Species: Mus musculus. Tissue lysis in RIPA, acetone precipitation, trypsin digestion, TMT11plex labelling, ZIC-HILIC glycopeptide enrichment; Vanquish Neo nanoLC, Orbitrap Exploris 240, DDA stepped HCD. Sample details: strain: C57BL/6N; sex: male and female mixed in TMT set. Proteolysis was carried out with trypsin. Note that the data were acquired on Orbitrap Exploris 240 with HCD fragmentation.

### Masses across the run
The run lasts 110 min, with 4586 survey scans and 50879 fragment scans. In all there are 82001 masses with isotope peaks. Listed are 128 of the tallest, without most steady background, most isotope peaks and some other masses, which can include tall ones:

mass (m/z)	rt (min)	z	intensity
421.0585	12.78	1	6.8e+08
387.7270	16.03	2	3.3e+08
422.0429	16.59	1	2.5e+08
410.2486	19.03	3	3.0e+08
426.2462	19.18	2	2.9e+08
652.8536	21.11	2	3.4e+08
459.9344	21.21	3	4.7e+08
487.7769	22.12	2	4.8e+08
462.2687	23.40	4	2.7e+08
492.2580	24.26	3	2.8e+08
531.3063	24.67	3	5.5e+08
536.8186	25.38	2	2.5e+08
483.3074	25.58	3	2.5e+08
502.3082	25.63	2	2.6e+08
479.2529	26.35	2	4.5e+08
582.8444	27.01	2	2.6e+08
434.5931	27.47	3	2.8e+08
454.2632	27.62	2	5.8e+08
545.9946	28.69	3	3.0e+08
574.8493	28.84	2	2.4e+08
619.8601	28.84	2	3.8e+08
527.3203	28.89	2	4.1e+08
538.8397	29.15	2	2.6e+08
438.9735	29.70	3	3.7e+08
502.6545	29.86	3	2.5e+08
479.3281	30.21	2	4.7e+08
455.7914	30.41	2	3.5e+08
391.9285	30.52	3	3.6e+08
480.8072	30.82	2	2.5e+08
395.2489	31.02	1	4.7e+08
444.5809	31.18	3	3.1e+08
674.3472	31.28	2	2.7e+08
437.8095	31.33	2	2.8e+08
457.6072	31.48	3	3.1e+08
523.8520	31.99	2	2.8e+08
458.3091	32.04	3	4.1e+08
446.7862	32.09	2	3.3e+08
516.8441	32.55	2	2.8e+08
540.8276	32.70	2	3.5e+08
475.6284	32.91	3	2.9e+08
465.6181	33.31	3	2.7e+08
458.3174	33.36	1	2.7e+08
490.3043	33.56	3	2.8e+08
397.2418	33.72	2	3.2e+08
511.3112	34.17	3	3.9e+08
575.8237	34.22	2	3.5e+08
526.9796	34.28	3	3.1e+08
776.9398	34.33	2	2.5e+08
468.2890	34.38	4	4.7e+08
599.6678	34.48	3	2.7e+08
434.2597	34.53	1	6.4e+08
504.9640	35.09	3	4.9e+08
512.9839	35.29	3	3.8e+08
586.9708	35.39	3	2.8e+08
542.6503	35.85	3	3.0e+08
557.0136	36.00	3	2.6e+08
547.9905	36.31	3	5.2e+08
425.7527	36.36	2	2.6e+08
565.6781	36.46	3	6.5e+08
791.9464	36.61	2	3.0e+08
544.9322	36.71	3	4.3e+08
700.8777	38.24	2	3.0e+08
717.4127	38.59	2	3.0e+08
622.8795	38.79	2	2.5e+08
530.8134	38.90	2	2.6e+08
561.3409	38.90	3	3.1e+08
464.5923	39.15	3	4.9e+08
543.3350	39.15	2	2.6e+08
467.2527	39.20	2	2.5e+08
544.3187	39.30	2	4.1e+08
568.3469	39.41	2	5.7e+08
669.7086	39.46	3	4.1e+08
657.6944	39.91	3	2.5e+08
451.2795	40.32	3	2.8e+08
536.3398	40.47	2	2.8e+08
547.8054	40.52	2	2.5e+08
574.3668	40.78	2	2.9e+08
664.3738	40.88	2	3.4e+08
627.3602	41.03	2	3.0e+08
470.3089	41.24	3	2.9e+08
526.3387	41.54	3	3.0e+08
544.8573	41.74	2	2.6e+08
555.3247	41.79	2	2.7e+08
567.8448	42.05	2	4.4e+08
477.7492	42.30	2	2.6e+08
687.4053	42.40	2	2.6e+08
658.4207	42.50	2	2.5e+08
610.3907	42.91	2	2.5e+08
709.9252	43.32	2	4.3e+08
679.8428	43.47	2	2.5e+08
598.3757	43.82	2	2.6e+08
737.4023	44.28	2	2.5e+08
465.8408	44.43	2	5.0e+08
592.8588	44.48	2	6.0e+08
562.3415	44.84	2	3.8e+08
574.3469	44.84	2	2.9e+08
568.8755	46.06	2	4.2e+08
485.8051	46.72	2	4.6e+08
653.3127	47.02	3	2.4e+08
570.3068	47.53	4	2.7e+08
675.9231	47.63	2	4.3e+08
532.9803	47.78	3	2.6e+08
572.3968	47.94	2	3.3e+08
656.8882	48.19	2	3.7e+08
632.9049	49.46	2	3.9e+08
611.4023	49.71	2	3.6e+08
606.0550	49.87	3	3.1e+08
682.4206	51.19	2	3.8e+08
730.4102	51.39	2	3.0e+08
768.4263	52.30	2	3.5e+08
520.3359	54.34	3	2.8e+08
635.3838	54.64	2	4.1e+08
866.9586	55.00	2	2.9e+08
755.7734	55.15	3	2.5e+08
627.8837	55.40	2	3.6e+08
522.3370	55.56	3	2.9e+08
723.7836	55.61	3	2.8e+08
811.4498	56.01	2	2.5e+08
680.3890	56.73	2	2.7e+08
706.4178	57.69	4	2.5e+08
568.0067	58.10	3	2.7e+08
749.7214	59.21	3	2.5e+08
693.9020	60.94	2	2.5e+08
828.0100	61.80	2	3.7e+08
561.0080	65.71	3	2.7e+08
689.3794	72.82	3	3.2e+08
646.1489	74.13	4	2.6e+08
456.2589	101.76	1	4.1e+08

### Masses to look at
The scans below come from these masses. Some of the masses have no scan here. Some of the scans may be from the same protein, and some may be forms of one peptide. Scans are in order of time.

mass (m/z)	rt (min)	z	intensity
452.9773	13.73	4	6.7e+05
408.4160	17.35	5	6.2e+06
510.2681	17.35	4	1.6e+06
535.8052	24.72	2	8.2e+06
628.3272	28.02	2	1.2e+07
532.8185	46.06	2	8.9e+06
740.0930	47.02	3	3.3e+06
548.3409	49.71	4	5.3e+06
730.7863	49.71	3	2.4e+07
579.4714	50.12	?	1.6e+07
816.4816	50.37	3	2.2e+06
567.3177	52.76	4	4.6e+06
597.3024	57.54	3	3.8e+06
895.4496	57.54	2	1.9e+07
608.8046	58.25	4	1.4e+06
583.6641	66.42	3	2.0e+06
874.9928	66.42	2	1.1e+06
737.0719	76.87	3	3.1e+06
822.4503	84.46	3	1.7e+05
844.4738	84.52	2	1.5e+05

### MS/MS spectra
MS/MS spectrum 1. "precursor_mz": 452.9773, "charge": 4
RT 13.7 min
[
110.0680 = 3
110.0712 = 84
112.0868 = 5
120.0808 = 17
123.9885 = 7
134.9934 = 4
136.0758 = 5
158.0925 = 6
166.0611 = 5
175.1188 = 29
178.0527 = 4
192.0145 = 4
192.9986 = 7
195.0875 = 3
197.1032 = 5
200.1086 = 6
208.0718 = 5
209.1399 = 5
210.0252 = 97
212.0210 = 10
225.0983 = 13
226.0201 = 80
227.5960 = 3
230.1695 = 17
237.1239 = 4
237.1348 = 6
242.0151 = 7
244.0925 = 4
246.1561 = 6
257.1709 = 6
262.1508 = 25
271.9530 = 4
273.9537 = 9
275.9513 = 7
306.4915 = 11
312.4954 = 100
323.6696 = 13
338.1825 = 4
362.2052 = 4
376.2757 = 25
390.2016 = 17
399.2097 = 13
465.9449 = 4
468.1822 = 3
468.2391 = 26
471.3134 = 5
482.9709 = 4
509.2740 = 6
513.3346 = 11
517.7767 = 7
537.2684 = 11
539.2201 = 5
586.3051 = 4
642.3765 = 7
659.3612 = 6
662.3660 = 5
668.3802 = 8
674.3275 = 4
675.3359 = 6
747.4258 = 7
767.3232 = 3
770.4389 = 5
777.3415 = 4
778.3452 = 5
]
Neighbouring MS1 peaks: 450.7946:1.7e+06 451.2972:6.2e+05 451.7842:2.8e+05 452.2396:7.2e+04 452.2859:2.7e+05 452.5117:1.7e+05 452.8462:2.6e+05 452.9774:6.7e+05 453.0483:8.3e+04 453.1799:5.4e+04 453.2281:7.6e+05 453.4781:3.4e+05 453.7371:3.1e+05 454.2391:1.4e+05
Top candidate: SHDQAVHTYQEHK[TMT6plex]
Assignment confidence: confident
Other contenders: n/a
Source protein: Leukotriene A-4 hydrolase (Lta4h, P24527)
Interpreted peaks: 376.2757: y1; 513.3346: y2; 257.1709: y2++; 642.3765: y3; 770.4389: y4; 517.7767: y6++; 586.3051: y7++; 225.0983: b2; 468.1822: b4; 539.2201: b5; 197.1032: a2; 338.1825: VHT internal; 110.0712: immonium H; 136.0758: immonium Y; 230.1695: tag ion

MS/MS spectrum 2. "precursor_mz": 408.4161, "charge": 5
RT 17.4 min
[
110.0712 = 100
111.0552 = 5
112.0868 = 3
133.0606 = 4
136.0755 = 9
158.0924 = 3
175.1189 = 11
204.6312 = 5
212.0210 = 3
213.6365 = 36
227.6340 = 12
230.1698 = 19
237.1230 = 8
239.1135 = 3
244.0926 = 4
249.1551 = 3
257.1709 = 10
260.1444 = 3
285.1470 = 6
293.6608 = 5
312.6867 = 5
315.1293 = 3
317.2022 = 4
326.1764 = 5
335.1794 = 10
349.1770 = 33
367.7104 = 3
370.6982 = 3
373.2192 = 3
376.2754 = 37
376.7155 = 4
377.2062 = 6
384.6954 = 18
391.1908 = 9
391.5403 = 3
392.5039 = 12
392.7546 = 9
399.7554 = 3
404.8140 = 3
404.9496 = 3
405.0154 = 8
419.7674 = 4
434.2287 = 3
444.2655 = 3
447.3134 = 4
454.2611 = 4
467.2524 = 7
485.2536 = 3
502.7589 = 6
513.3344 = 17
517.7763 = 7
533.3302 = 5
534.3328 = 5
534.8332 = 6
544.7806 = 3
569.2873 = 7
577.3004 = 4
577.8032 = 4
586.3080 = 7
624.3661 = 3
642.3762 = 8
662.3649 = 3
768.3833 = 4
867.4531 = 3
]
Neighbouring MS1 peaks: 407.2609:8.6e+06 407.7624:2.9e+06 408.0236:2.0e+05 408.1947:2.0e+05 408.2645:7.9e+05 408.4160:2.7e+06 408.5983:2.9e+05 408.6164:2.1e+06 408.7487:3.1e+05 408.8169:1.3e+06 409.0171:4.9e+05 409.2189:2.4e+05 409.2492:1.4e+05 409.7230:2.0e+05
Relative to scan 1, this peptide measures about 229.16 Da heavier. The peaks in common include that scan's y1, y2, y2++, y3, y6++ and y7++. Shifted by that mass: that scan's b2 to 454.2611, b5 to 768.3833.
Top candidate: [TMT6plex]-SHDQAVHTYQEHK[TMT6plex]
Assignment confidence: confident
Other contenders: n/a
Source protein: Leukotriene A-4 hydrolase (Lta4h, P24527)
Interpreted peaks: 376.2754: y1; 513.3344: y2; 257.1709: y2++; 642.3762: y3; 467.2524: y5++; 517.7763: y6++; 586.3080: y7++; 317.2022: b1; 454.2611: b2; 227.6340: b2++; 569.2873: b3; 285.1470: b3++; 349.1770: b4++; 768.3833: b5; 384.6954: b5++; 867.4531: b6; 434.2287: b6++; 502.7589: b7++; 624.3661: y3-H2O; 312.6867: y3-H2O++; 376.7155: y4-H2O++; 377.2062: y4-NH3++; 577.3004: y7-H2O++; 404.8140: precursor-H2O^5; 239.1135: HT internal; 244.0926: DQ internal; 315.1293: DQA internal; 110.0712: immonium H; 136.0755: immonium Y; 230.1698: tag ion; 577.8032: y7-H2O++ M+1

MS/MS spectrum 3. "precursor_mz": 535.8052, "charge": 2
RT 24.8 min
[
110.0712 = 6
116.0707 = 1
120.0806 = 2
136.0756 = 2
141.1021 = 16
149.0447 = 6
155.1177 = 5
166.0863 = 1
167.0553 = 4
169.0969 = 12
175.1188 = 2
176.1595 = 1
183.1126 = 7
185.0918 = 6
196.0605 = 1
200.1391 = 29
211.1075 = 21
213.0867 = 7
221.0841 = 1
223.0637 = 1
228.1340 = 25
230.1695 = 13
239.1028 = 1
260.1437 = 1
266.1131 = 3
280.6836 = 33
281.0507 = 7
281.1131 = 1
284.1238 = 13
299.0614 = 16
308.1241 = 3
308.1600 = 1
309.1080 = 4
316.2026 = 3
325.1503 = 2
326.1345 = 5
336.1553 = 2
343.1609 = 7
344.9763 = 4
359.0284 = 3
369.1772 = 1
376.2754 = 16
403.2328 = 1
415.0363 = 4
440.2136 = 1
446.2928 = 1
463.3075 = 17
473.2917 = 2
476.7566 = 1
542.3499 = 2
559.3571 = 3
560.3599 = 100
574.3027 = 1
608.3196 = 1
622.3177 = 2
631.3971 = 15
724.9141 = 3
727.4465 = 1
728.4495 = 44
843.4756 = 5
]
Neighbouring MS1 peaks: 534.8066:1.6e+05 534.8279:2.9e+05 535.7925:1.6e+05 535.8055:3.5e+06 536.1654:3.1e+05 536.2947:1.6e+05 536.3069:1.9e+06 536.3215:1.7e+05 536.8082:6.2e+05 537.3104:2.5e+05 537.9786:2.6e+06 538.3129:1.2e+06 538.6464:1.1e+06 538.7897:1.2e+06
Top candidate: NLDPAPSK[TMT6plex]
Assignment confidence: confident
Other contenders: n/a
Source protein: Solute carrier family 37 (glucose-6-phosphate transporter), member 4 (Slc37a4, A0A1L1SUI3)
Interpreted peaks: 376.2754: y1; 463.3075: y2; 560.3599: y3; 631.3971: y4; 316.2026: y4++; 728.4495: y5; 843.4756: y6; 228.1340: b2; 343.1609: b3; 440.2136: b4; 542.3499: y3-H2O; 211.1075: b2-NH3; 325.1503: b3-H2O; 326.1345: b3-NH3; 200.1391: a2; 141.1021: PA-CO internal; 169.0969: PA internal; 185.0918: PS internal; 213.0867: DP internal; 284.1238: DPA internal; 230.1695: tag ion

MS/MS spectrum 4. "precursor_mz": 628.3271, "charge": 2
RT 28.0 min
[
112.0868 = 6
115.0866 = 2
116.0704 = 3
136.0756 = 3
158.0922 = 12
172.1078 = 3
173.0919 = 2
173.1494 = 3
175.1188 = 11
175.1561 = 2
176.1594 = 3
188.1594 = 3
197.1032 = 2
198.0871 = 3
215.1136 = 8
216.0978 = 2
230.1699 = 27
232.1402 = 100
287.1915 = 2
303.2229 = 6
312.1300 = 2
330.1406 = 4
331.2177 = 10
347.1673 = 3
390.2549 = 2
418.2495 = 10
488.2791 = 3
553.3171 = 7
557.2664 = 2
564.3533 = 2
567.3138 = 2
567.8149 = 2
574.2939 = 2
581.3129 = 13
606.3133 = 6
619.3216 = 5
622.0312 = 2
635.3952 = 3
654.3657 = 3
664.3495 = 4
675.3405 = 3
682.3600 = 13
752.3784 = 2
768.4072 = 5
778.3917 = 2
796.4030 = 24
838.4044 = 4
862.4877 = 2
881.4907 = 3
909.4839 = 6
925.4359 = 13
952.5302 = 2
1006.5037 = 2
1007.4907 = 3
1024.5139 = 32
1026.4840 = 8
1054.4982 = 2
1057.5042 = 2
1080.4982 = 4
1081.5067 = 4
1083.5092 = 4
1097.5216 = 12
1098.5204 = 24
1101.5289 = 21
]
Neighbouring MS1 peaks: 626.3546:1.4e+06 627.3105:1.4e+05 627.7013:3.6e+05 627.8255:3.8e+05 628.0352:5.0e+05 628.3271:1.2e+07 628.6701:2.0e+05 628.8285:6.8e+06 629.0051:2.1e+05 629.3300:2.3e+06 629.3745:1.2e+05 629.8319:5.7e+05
Top candidate: [TMT6plex]-TSYTNLDGR
Assignment confidence: confident
Other contenders: n/a
Source protein: 5-hydroxyisourate hydrolase (Urah, Q9CRB3)
Interpreted peaks: 175.1188: y1; 232.1402: y2; 347.1673: y3; 574.2939: y5; 675.3405: y6; 838.4044: y7; 925.4359: y8; 331.2177: b1; 418.2495: b2; 581.3129: b3; 682.3600: b4; 796.4030: b5; 909.4839: b6; 1024.5139: b7; 158.0922: y1-NH3; 215.1136: y2-NH3; 330.1406: y3-NH3; 557.2664: y5-NH3; 664.3495: b4-H2O; 778.3917: b5-H2O; 1006.5037: b7-H2O; 1007.4907: b7-NH3; 303.2229: a1; 390.2549: a2; 553.3171: a3; 654.3657: a4; 768.4072: a5; 881.4907: a6; 619.3216: precursor-H2O++; 198.0871: TN-H2O internal; 216.0978: TN internal; 112.0868: immonium R-NH3; 136.0756: immonium Y; 230.1699: tag ion

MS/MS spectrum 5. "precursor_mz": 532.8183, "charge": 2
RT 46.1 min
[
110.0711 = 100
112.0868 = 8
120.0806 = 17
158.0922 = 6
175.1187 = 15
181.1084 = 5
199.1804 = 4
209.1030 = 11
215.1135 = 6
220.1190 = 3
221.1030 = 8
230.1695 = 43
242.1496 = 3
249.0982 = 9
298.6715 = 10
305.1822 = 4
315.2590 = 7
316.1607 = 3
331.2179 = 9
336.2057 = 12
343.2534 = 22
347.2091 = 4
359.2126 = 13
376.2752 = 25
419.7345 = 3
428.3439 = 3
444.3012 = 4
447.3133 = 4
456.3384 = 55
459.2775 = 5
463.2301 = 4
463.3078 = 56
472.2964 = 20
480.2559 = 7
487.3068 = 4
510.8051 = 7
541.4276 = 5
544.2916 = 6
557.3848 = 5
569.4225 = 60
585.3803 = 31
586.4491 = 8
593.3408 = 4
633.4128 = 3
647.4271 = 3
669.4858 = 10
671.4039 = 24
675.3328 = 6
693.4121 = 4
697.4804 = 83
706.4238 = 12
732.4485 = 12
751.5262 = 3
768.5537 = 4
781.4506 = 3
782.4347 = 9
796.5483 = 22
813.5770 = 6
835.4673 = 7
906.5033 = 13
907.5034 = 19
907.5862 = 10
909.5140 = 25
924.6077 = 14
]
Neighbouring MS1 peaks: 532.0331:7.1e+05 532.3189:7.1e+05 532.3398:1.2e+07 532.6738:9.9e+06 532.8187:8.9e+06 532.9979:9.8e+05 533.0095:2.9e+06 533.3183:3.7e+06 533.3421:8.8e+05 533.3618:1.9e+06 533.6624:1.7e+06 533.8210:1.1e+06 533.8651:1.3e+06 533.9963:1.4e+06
Top candidate: [TMT6plex]-ELIFTGR
Assignment confidence: probable
Other contenders: n/a
Source protein: Enoyl-CoA hydratase domain-containing protein 2, mitochondrial (Echdc2, Q3TLP5)
Interpreted peaks: 175.1187: y1; 480.2559: y4; 593.3408: y5; 706.4238: y6; 359.2126: b1; 472.2964: b2; 585.3803: b3; 732.4485: b4; 158.0922: y1-NH3; 215.1135: y2-NH3; 316.1607: y3-NH3; 463.2301: y4-NH3; 331.2179: a1; 444.3012: a2; 557.3848: a3; 112.0868: immonium R-NH3; 120.0806: immonium F; 230.1695: tag ion

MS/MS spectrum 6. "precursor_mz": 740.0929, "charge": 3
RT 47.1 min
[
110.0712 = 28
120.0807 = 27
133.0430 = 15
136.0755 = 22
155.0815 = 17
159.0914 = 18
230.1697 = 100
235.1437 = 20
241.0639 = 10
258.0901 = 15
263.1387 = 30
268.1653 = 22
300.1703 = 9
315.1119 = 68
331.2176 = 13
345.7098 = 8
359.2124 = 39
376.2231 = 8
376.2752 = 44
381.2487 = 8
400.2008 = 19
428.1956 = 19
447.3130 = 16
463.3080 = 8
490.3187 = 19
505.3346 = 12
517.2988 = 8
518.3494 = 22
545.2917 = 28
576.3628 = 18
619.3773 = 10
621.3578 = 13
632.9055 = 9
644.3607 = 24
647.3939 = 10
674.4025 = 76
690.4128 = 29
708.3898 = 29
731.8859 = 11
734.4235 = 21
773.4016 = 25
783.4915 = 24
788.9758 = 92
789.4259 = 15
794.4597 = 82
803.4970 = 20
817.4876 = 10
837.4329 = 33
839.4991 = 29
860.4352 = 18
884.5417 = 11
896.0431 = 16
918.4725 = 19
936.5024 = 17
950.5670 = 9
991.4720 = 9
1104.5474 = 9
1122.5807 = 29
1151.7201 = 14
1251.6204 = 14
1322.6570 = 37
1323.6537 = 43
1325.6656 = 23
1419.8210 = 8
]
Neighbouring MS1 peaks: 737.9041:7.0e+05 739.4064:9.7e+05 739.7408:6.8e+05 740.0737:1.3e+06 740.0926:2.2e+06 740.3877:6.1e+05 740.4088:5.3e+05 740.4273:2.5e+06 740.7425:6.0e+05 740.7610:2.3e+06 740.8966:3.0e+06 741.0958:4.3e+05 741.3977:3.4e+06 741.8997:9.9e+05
Top candidate: C[Carbamidomethyl]PGLLTPSQIK[TMT6plex]PGTYK[TMT6plex]
Assignment confidence: confident
Other contenders: n/a
Source protein: 5-hydroxyisourate hydrolase (Urah, Q9CRB3)
Interpreted peaks: 376.2752: y1; 794.4597: y5; 1151.7201: y6; 576.3628: y6++; 632.9055: y7++; 788.9758: y10++; 839.4991: y11++; 896.0431: y12++; 258.0901: b2; 315.1119: b3; 428.1956: b4; 133.0430: a1; 400.2008: a4; 734.4235: precursor-NH3+++; 268.1653: PGL internal; 381.2487: PGLL internal; 783.4915: PSQIK[TMT6plex] internal; 136.0755: immonium Y; 230.1697: tag ion

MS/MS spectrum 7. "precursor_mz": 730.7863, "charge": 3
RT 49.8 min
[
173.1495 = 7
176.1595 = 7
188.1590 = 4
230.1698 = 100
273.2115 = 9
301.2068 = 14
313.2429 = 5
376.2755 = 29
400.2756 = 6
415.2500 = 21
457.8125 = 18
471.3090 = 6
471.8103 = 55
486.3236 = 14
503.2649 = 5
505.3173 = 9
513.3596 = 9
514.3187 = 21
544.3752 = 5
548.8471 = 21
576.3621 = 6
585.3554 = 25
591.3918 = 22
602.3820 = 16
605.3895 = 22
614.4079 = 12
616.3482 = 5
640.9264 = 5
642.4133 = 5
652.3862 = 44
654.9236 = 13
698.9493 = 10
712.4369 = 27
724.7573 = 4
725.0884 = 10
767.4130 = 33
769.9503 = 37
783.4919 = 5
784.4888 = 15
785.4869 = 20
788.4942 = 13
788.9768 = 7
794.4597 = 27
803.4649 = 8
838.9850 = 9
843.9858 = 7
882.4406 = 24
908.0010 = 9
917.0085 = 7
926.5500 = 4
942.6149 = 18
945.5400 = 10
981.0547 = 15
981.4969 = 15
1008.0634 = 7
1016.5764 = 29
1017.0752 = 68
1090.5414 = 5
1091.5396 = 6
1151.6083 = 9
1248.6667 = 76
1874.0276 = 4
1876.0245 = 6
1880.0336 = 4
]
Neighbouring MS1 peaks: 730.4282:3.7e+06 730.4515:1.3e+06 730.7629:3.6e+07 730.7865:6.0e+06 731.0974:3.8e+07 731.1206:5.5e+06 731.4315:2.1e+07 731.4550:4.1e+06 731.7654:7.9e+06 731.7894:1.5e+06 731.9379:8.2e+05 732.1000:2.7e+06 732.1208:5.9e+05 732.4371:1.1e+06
Relative to scan 6, the neutral mass is about 27.92 Da lighter. Recurring here: that scan's y1, y5, y6++ and y10++. Shifted by that mass: that scan's b4 to 400.2756 (b2 here).
Top candidate: [TMT6plex]-GLLTPSQIK[TMT6plex]PGTYK[TMT6plex]
Assignment confidence: probable
Other contenders: n/a
Source protein: 5-hydroxyisourate hydrolase (Urah, Q9CRB3)
Interpreted peaks: 376.2755: y1; 794.4597: y5; 576.3621: y6++; 788.9768: y10++; 400.2756: b2; 513.3596: b3; 614.4079: b4; 926.5500: b7; 698.9493: b9++; 230.1698: tag ion

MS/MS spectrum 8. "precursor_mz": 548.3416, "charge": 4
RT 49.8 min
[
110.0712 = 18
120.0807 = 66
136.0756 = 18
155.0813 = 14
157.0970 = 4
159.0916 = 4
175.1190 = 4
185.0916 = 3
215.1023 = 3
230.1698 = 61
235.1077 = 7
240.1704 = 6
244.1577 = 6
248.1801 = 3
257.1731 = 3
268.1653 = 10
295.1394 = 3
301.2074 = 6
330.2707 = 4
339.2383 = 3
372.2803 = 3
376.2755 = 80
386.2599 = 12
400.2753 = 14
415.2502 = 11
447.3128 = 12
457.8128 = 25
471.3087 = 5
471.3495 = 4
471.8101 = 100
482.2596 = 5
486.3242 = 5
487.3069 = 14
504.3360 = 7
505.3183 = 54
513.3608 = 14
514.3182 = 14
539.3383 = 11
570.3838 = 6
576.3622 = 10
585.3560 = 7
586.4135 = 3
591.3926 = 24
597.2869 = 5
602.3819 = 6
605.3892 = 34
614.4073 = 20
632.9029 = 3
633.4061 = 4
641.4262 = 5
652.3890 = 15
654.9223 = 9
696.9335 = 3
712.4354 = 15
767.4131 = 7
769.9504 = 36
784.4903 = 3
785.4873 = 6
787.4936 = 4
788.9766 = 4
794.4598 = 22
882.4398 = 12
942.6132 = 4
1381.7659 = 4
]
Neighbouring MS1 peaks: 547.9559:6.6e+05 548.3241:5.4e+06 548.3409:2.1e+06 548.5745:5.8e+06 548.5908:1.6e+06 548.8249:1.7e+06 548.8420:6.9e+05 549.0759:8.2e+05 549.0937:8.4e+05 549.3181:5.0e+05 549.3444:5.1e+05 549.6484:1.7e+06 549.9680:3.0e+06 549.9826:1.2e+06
Same neutral mass as scan 7, in a different charge state and at about the same time. Recurring here: that scan's b2, b3, b4, y1, y5, y6++ and y10++.
Top candidate: [TMT6plex]-GLLTPSQIK[TMT6plex]PGTYK[TMT6plex]
Assignment confidence: confident
Other contenders: n/a
Source protein: 5-hydroxyisourate hydrolase (Urah, Q9CRB3)
Interpreted peaks: 376.2755: y1; 539.3383: y2; 794.4598: y5; 576.3622: y6++; 632.9029: y7++; 696.9335: y8++; 788.9766: y10++; 400.2753: b2; 513.3608: b3; 614.4073: b4; 372.2803: a2; 586.4135: a4; 136.0756: immonium Y; 230.1698: tag ion; 633.4061: y7++ M+1

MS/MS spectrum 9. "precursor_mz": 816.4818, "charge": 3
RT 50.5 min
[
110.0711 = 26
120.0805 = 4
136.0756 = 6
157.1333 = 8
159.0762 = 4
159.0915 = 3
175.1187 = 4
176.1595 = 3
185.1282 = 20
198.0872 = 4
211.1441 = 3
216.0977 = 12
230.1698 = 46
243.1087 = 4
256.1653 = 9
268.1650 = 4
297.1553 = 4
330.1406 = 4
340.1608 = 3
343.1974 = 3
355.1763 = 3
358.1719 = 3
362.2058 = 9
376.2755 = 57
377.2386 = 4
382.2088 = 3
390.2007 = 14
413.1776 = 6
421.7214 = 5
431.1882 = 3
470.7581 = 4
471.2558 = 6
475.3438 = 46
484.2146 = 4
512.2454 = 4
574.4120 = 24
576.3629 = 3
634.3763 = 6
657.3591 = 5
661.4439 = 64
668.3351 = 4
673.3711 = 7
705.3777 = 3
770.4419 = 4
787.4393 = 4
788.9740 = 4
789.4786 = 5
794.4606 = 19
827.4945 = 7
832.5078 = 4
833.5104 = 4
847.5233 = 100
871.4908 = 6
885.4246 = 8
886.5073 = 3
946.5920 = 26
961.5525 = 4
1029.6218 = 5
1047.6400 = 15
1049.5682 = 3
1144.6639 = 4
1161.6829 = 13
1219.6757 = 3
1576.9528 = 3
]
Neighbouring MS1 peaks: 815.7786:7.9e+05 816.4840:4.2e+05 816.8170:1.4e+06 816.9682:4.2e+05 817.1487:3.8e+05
Compared with scan 6, the neutral mass is about 229.17 Da heavier. Shared peaks include that scan's y1, y5, y6++ and y10++. Shifted by that mass: that scan's b4 to 657.3591.
Top candidate: [TMT6plex]-C[Carbamidomethyl]PGLLTPSQIK[TMT6plex]PGTYK[TMT6plex]
Assignment confidence: probable
Other contenders: n/a
Source protein: 5-hydroxyisourate hydrolase (Urah, Q9CRB3)
Interpreted peaks: 376.2755: y1; 794.4606: y5; 576.3629: y6++; 1576.9528: y10; 788.9740: y10++; 1029.6218: y15++; 390.2007: b1; 657.3591: b4; 770.4419: b5; 871.4908: b6; 827.4945: b11++; 362.2058: a1; 268.1650: PGL internal; 136.0756: immonium Y; 230.1698: tag ion; 789.4786: y10++ M+1

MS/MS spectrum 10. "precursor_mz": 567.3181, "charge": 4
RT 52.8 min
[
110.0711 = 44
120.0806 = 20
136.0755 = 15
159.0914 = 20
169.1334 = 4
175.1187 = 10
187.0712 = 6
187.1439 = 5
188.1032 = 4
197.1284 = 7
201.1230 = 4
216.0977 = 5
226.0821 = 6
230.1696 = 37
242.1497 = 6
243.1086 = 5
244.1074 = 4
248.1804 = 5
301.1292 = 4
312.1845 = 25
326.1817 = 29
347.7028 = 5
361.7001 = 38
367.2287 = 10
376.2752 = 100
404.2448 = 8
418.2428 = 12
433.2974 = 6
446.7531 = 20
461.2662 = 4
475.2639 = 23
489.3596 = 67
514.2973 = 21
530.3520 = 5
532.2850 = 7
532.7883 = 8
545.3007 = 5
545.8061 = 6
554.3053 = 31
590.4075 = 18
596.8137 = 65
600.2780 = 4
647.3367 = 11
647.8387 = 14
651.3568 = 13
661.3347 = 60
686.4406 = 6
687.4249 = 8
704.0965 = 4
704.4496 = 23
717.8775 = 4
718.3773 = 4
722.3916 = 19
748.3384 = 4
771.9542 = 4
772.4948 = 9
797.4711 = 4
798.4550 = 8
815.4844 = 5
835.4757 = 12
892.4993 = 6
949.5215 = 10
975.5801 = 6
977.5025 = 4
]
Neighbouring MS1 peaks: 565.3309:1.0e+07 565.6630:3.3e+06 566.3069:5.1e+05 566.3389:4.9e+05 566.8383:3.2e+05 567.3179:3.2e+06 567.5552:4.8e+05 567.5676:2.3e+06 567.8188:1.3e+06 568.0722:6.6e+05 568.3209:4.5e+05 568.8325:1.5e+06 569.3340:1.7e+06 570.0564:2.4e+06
Top candidate: [TMT6plex]-HFHALGGWGELQNTIK[TMT6plex]
Assignment confidence: confident
Other contenders: n/a
Source protein: Leukotriene A-4 hydrolase (Lta4h, P24527)
Interpreted peaks: 376.2752: y1; 489.3596: y2; 590.4075: y3; 704.4496: y4; 367.2287: b1; 514.2973: b2; 651.3568: b3; 326.1817: b3++; 722.3916: b4; 361.7001: b4++; 835.4757: b5; 418.2428: b5++; 892.4993: b6; 446.7531: b6++; 949.5215: b7; 475.2639: b7++; 596.8137: b9++; 661.3347: b10++; 717.8775: b11++; 686.4406: y4-H2O; 687.4249: y4-NH3; 815.4844: y5-NH3; 187.0712: GE internal; 188.1032: NT-CO internal; 216.0977: NT internal; 242.1497: LQ internal; 243.1086: QN internal; 244.1074: GW internal; 301.1292: GGW internal; 110.0711: immonium H; 120.0806: immonium F; 159.0914: immonium W; 230.1696: tag ion; 718.3773: b11++ M+1

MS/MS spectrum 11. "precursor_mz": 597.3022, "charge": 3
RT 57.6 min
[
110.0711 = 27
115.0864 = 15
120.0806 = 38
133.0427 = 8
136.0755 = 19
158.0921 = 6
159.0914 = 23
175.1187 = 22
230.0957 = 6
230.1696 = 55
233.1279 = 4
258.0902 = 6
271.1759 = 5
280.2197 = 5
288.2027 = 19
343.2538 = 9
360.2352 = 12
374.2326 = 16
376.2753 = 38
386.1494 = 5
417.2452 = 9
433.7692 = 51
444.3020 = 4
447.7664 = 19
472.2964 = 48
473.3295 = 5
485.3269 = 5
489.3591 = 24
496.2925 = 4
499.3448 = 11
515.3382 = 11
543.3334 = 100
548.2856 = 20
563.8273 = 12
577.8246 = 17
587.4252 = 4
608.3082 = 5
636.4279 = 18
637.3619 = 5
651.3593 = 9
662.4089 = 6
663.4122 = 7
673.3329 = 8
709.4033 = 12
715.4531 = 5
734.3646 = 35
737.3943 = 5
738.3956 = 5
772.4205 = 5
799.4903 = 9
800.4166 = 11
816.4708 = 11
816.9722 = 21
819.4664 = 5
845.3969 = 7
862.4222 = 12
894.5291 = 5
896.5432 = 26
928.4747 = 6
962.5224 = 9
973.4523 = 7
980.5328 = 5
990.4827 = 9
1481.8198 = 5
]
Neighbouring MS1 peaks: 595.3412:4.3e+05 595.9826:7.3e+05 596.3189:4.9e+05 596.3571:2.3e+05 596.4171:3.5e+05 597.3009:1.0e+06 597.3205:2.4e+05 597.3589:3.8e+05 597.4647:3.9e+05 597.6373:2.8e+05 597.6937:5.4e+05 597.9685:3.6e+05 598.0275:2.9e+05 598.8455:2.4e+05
Top candidate: [TMT6plex]-LEAPC[Carbamidomethyl]QQWMELR
Assignment confidence: confident
Other contenders: n/a
Source protein: 5-hydroxyisourate hydrolase (Urah, Q9CRB3)
Interpreted peaks: 175.1187: y1; 288.2027: y2; 417.2452: y3; 548.2856: y4; 734.3646: y5; 862.4222: y6; 990.4827: y7; 343.2538: b1; 472.2964: b2; 543.3334: b3; 800.4166: b5; 928.4747: b6; 158.0921: y1-NH3; 271.1759: y2-NH3; 845.3969: y6-NH3; 973.4523: y7-NH3; 444.3020: a2; 515.3382: a3; 772.4205: a5; 386.1494: PC[Carbamidomethyl]Q internal; 133.0427: immonium C(cam); 159.0914: immonium W; 230.1696: tag ion

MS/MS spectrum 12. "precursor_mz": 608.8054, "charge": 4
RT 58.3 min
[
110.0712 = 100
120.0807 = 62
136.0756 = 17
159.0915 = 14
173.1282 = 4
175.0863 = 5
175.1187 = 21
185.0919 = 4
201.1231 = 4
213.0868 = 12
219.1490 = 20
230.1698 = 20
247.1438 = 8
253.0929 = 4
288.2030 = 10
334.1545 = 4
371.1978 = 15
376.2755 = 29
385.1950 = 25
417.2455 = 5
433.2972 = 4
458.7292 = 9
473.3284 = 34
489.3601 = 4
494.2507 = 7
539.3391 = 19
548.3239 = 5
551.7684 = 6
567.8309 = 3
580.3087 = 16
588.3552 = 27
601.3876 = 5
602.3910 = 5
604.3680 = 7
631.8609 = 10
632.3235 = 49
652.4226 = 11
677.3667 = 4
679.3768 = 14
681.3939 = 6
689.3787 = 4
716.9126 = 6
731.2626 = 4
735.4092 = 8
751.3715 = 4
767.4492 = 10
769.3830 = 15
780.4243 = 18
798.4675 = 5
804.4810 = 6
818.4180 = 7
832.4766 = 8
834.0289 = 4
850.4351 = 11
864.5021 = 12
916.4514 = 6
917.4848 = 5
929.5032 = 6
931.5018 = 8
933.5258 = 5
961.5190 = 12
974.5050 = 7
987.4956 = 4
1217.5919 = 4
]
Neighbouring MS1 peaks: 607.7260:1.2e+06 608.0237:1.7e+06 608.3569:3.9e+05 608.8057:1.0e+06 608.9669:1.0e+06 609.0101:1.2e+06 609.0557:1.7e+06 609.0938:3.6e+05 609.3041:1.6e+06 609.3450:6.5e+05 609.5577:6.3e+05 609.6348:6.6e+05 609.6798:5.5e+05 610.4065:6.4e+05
Top candidate: [TMT6plex]-TWDHFWLNEGHTVYLER
Assignment confidence: confident
Other contenders: n/a
Source protein: Leukotriene A-4 hydrolase (Lta4h, P24527)
Interpreted peaks: 175.1187: y1; 417.2455: y3; 580.3087: y4; 679.3768: y5; 780.4243: y6; 917.4848: y7; 974.5050: y8; 1217.5919: y10; 632.3235: b3; 769.3830: b4; 385.1950: b4++; 916.4514: b5; 458.7292: b5++; 551.7684: b6++; 751.3715: b4-H2O; 173.1282: TV-CO internal; 201.1231: TV internal; 253.0929: DH internal; 334.1545: FW internal; 110.0712: immonium H; 120.0807: immonium F; 136.0756: immonium Y; 159.0915: immonium W; 230.1698: tag ion

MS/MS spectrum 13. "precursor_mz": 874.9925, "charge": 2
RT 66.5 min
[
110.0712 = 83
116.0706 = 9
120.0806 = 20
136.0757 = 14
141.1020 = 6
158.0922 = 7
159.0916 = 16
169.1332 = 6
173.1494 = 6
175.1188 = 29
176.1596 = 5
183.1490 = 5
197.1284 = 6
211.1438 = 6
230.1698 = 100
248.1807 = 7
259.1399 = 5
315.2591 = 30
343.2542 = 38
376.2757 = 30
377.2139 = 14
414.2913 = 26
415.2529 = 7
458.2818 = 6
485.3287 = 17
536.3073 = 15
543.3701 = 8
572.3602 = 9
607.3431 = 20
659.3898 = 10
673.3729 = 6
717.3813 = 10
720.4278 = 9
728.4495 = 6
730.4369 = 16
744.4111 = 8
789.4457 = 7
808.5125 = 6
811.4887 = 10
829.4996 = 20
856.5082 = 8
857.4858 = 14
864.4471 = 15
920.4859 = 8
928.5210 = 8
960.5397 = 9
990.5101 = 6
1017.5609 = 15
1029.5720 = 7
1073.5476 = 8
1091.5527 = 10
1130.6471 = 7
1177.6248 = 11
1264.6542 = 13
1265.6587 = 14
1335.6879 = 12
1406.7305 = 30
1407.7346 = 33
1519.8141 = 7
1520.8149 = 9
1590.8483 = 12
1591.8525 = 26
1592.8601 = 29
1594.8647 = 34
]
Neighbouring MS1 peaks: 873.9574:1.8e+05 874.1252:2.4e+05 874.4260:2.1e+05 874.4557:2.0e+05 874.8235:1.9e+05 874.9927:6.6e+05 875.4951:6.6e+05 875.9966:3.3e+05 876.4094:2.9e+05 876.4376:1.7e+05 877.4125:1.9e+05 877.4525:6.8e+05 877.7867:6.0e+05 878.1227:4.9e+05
Top candidate: [TMT6plex]-IAASSAVMGLIETTR
Assignment confidence: confident
Other contenders: n/a
Source protein: Enoyl-CoA hydratase domain-containing protein 2, mitochondrial (Echdc2, Q3TLP5)
Interpreted peaks: 175.1188: y1; 377.2139: y3; 789.4457: y7; 920.4859: y8; 1177.6248: y11; 1264.6542: y12; 1335.6879: y13; 1406.7305: y14; 343.2542: b1; 414.2913: b2; 485.3287: b3; 572.3602: b4; 659.3898: b5; 829.4996: b7; 960.5397: b8; 1017.5609: b9; 1130.6471: b10; 158.0922: y1-NH3; 259.1399: y2-NH3; 811.4887: b7-H2O; 315.2591: a1; 230.1698: tag ion; 1265.6587: y12 M+1; 1407.7346: y14 M+1

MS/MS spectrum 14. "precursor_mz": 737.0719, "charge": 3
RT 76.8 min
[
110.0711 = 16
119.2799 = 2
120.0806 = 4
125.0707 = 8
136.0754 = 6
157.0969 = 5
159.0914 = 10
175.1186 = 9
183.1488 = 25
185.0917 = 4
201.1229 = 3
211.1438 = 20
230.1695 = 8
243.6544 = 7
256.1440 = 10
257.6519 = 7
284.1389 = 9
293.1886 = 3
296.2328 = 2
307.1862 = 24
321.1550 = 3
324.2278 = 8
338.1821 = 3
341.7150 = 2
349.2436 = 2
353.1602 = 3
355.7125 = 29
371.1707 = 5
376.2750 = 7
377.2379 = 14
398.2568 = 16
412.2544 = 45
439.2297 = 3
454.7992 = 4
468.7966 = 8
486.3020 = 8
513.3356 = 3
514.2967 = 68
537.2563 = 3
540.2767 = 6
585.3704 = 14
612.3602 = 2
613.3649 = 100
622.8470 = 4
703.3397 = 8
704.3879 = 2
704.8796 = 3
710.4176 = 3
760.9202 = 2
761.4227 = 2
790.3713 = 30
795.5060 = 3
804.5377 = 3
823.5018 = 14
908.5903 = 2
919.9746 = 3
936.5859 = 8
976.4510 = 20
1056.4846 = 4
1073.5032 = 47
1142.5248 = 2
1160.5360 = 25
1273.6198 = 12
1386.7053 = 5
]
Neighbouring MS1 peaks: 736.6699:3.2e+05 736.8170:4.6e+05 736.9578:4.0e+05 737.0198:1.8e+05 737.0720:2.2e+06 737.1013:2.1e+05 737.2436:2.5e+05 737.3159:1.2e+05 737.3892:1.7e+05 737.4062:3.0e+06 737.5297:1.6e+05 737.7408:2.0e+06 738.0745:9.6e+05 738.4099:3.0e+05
Top candidate: [TMT6plex]-FHVPLLLSPWSYTTYR
Assignment confidence: confident
Other contenders: n/a
Source protein: 5-hydroxyisourate hydrolase (Urah, Q9CRB3)
Interpreted peaks: 175.1186: y1; 338.1821: y2; 439.2297: y3; 540.2767: y4; 703.3397: y5; 790.3713: y6; 976.4510: y7; 1073.5032: y8; 537.2563: y8++; 1160.5360: y9; 1273.6198: y10; 1386.7053: y11; 377.2379: b1; 514.2967: b2; 257.6519: b2++; 613.3649: b3; 307.1862: b3++; 710.4176: b4; 355.7125: b4++; 823.5018: b5; 412.2544: b5++; 936.5859: b6; 468.7966: b6++; 321.1550: y2-NH3; 1056.4846: y8-NH3; 1142.5248: y9-H2O; 349.2436: a1; 486.3020: a2; 585.3704: a3; 795.5060: a5; 908.5903: a6; 157.0969: SP-CO internal; 183.1488: PL-CO internal; 185.0917: SP internal; 201.1229: LS internal; 211.1438: PL internal; 256.1440: PW-CO internal; 284.1389: PW internal; 324.2278: PLL internal; 353.1602: SPW-H2O internal; 371.1707: SPW internal; 110.0711: immonium H; 120.0806: immonium F; 136.0754: immonium Y; 159.0914: immonium W; 230.1695: tag ion

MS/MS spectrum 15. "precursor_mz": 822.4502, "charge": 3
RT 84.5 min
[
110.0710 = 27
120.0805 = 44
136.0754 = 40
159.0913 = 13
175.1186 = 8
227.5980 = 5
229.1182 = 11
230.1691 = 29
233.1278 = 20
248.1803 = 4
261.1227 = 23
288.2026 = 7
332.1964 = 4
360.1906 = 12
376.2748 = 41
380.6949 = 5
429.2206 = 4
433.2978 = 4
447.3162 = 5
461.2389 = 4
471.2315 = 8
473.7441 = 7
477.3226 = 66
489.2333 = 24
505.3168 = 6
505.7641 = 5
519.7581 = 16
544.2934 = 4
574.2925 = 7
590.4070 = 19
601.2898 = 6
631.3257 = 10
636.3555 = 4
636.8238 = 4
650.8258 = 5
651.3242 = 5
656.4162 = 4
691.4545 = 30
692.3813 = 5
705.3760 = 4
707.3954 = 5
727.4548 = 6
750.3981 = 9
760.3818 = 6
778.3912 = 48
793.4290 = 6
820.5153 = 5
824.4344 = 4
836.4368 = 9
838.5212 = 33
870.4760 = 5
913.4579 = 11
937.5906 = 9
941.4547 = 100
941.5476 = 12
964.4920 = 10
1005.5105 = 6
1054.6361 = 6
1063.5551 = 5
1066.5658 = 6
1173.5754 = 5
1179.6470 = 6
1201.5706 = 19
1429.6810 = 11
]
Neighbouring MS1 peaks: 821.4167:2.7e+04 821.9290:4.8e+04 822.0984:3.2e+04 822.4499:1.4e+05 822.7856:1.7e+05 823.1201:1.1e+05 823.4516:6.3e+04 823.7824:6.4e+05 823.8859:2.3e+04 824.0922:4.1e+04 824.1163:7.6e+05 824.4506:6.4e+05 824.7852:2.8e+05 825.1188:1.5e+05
Top candidate: [TMT6plex]-GQESFYPYVEVVFTITK[TMT6plex]
Assignment confidence: confident
Other contenders: n/a
Source protein: 5-hydroxyisourate hydrolase (Urah, Q9CRB3)
Interpreted peaks: 376.2748: y1; 477.3226: y2; 590.4070: y3; 691.4545: y4; 838.5212: y5; 937.5906: y6; 544.2934: b3; 631.3257: b4; 778.3912: b5; 941.4547: b6; 1201.5706: b8; 1429.6810: b10; 820.5153: y5-H2O; 760.3818: b5-H2O; 750.3981: a5; 913.4579: a6; 1173.5754: a8; 229.1182: VE internal; 233.1278: YP-CO internal; 261.1227: YP internal; 360.1906: PYV internal; 489.2333: PYVE internal; 120.0805: immonium F; 136.0754: immonium Y; 230.1691: tag ion

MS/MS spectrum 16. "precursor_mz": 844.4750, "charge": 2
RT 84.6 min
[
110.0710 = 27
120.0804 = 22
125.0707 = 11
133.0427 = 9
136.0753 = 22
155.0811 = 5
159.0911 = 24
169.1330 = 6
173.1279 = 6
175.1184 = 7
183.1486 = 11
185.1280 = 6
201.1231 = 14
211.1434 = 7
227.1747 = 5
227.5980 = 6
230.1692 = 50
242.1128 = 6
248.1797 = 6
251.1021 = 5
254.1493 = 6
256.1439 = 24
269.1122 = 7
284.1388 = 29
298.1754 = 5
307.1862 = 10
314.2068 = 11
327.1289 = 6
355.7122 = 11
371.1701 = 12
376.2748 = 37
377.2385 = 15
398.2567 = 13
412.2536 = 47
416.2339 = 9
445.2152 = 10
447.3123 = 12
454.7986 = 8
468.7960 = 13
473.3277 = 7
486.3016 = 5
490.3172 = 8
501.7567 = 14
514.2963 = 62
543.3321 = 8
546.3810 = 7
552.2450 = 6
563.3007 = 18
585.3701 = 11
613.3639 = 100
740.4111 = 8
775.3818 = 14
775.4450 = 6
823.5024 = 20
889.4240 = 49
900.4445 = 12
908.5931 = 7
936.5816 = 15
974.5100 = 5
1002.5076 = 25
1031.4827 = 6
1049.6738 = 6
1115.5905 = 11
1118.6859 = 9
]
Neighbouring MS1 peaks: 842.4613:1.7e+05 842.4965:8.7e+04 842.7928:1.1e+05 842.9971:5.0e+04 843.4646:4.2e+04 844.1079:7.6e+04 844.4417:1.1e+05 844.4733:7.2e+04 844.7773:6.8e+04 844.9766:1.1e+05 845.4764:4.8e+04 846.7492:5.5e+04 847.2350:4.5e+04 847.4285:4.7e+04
Relative to scan 14, this peptide measures about 521.26 Da lighter. The peaks in common include scan 14's b1, b2, b3, b5, b6 and b6++. Shifted by that mass: scan 14's y6 to 269.1122 (y2 here), y8 to 552.2450 (y4 here).
Top candidate: [TMT6plex]-FHVPLLLSPWSY
Assignment confidence: confident
Other contenders: n/a
Source protein: 5-hydroxyisourate hydrolase (Urah, Q9CRB3)
Interpreted peaks: 269.1122: y2; 552.2450: y4; 377.2385: b1; 514.2963: b2; 613.3639: b3; 823.5024: b5; 936.5816: b6; 468.7960: b6++; 1049.6738: b7; 251.1021: y2-H2O; 1118.6859: b8-H2O; 486.3016: a2; 585.3701: a3; 908.5931: a6; 298.1754: LSP internal; 314.2068: LLS internal; 371.1701: SPW internal; 110.0710: immonium H; 120.0804: immonium F; 136.0753: immonium Y; 159.0911: immonium W; 230.1692: tag ion

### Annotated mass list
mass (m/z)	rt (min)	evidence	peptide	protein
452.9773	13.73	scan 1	SHDQAVHTYQEHK[TMT6plex]	Lta4h
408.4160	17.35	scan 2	[TMT6plex]-SHDQAVHTYQEHK[TMT6plex]	Lta4h
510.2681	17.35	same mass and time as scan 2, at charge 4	[TMT6plex]-SHDQAVHTYQEHK[TMT6plex]	Lta4h
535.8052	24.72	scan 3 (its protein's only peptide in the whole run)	NLDPAPSK[TMT6plex]	Slc37a4 (rests on one peptide)
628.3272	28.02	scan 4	[TMT6plex]-TSYTNLDGR	Urah
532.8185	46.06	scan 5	[TMT6plex]-ELIFTGR	Echdc2
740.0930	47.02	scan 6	C[Carbamidomethyl]PGLLTPSQIK[TMT6plex]PGTYK[TMT6plex]	Urah
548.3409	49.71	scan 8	[TMT6plex]-GLLTPSQIK[TMT6plex]PGTYK[TMT6plex]	Urah
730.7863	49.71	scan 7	[TMT6plex]-GLLTPSQIK[TMT6plex]PGTYK[TMT6plex]	Urah
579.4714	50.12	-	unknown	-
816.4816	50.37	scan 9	[TMT6plex]-C[Carbamidomethyl]PGLLTPSQIK[TMT6plex]PGTYK[TMT6plex]	Urah
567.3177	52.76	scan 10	[TMT6plex]-HFHALGGWGELQNTIK[TMT6plex]	Lta4h
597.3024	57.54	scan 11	[TMT6plex]-LEAPC[Carbamidomethyl]QQWMELR	Urah
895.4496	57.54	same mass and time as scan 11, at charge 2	[TMT6plex]-LEAPC[Carbamidomethyl]QQWMELR	Urah
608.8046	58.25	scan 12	[TMT6plex]-TWDHFWLNEGHTVYLER	Lta4h
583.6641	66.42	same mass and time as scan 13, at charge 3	[TMT6plex]-IAASSAVMGLIETTR	Echdc2
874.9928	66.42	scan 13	[TMT6plex]-IAASSAVMGLIETTR	Echdc2
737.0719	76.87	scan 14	[TMT6plex]-FHVPLLLSPWSYTTYR	Urah
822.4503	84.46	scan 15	[TMT6plex]-GQESFYPYVEVVFTITK[TMT6plex]	Urah
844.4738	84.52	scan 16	[TMT6plex]-FHVPLLLSPWSY	Urah

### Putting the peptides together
- Scans 1, 2, 10 and 12: 3 peptides of Leukotriene A-4 hydrolase (Lta4h, P24527). These scans cover residues 311-327, 340-355 and 581-593 of its 611 residues.
- Scans 4, 6, 7, 8, 9, 11, 14, 15 and 16: 7 peptides of 5-hydroxyisourate hydrolase (Urah, Q9CRB3). These scans cover residues 31-67, 80-96 and 101-116 of its 118 residues.
- Scans 5 and 13: 2 peptides of Enoyl-CoA hydratase domain-containing protein 2, mitochondrial (Echdc2, Q3TLP5). These scans cover residues 155-169 and 192-198 of its 296 residues.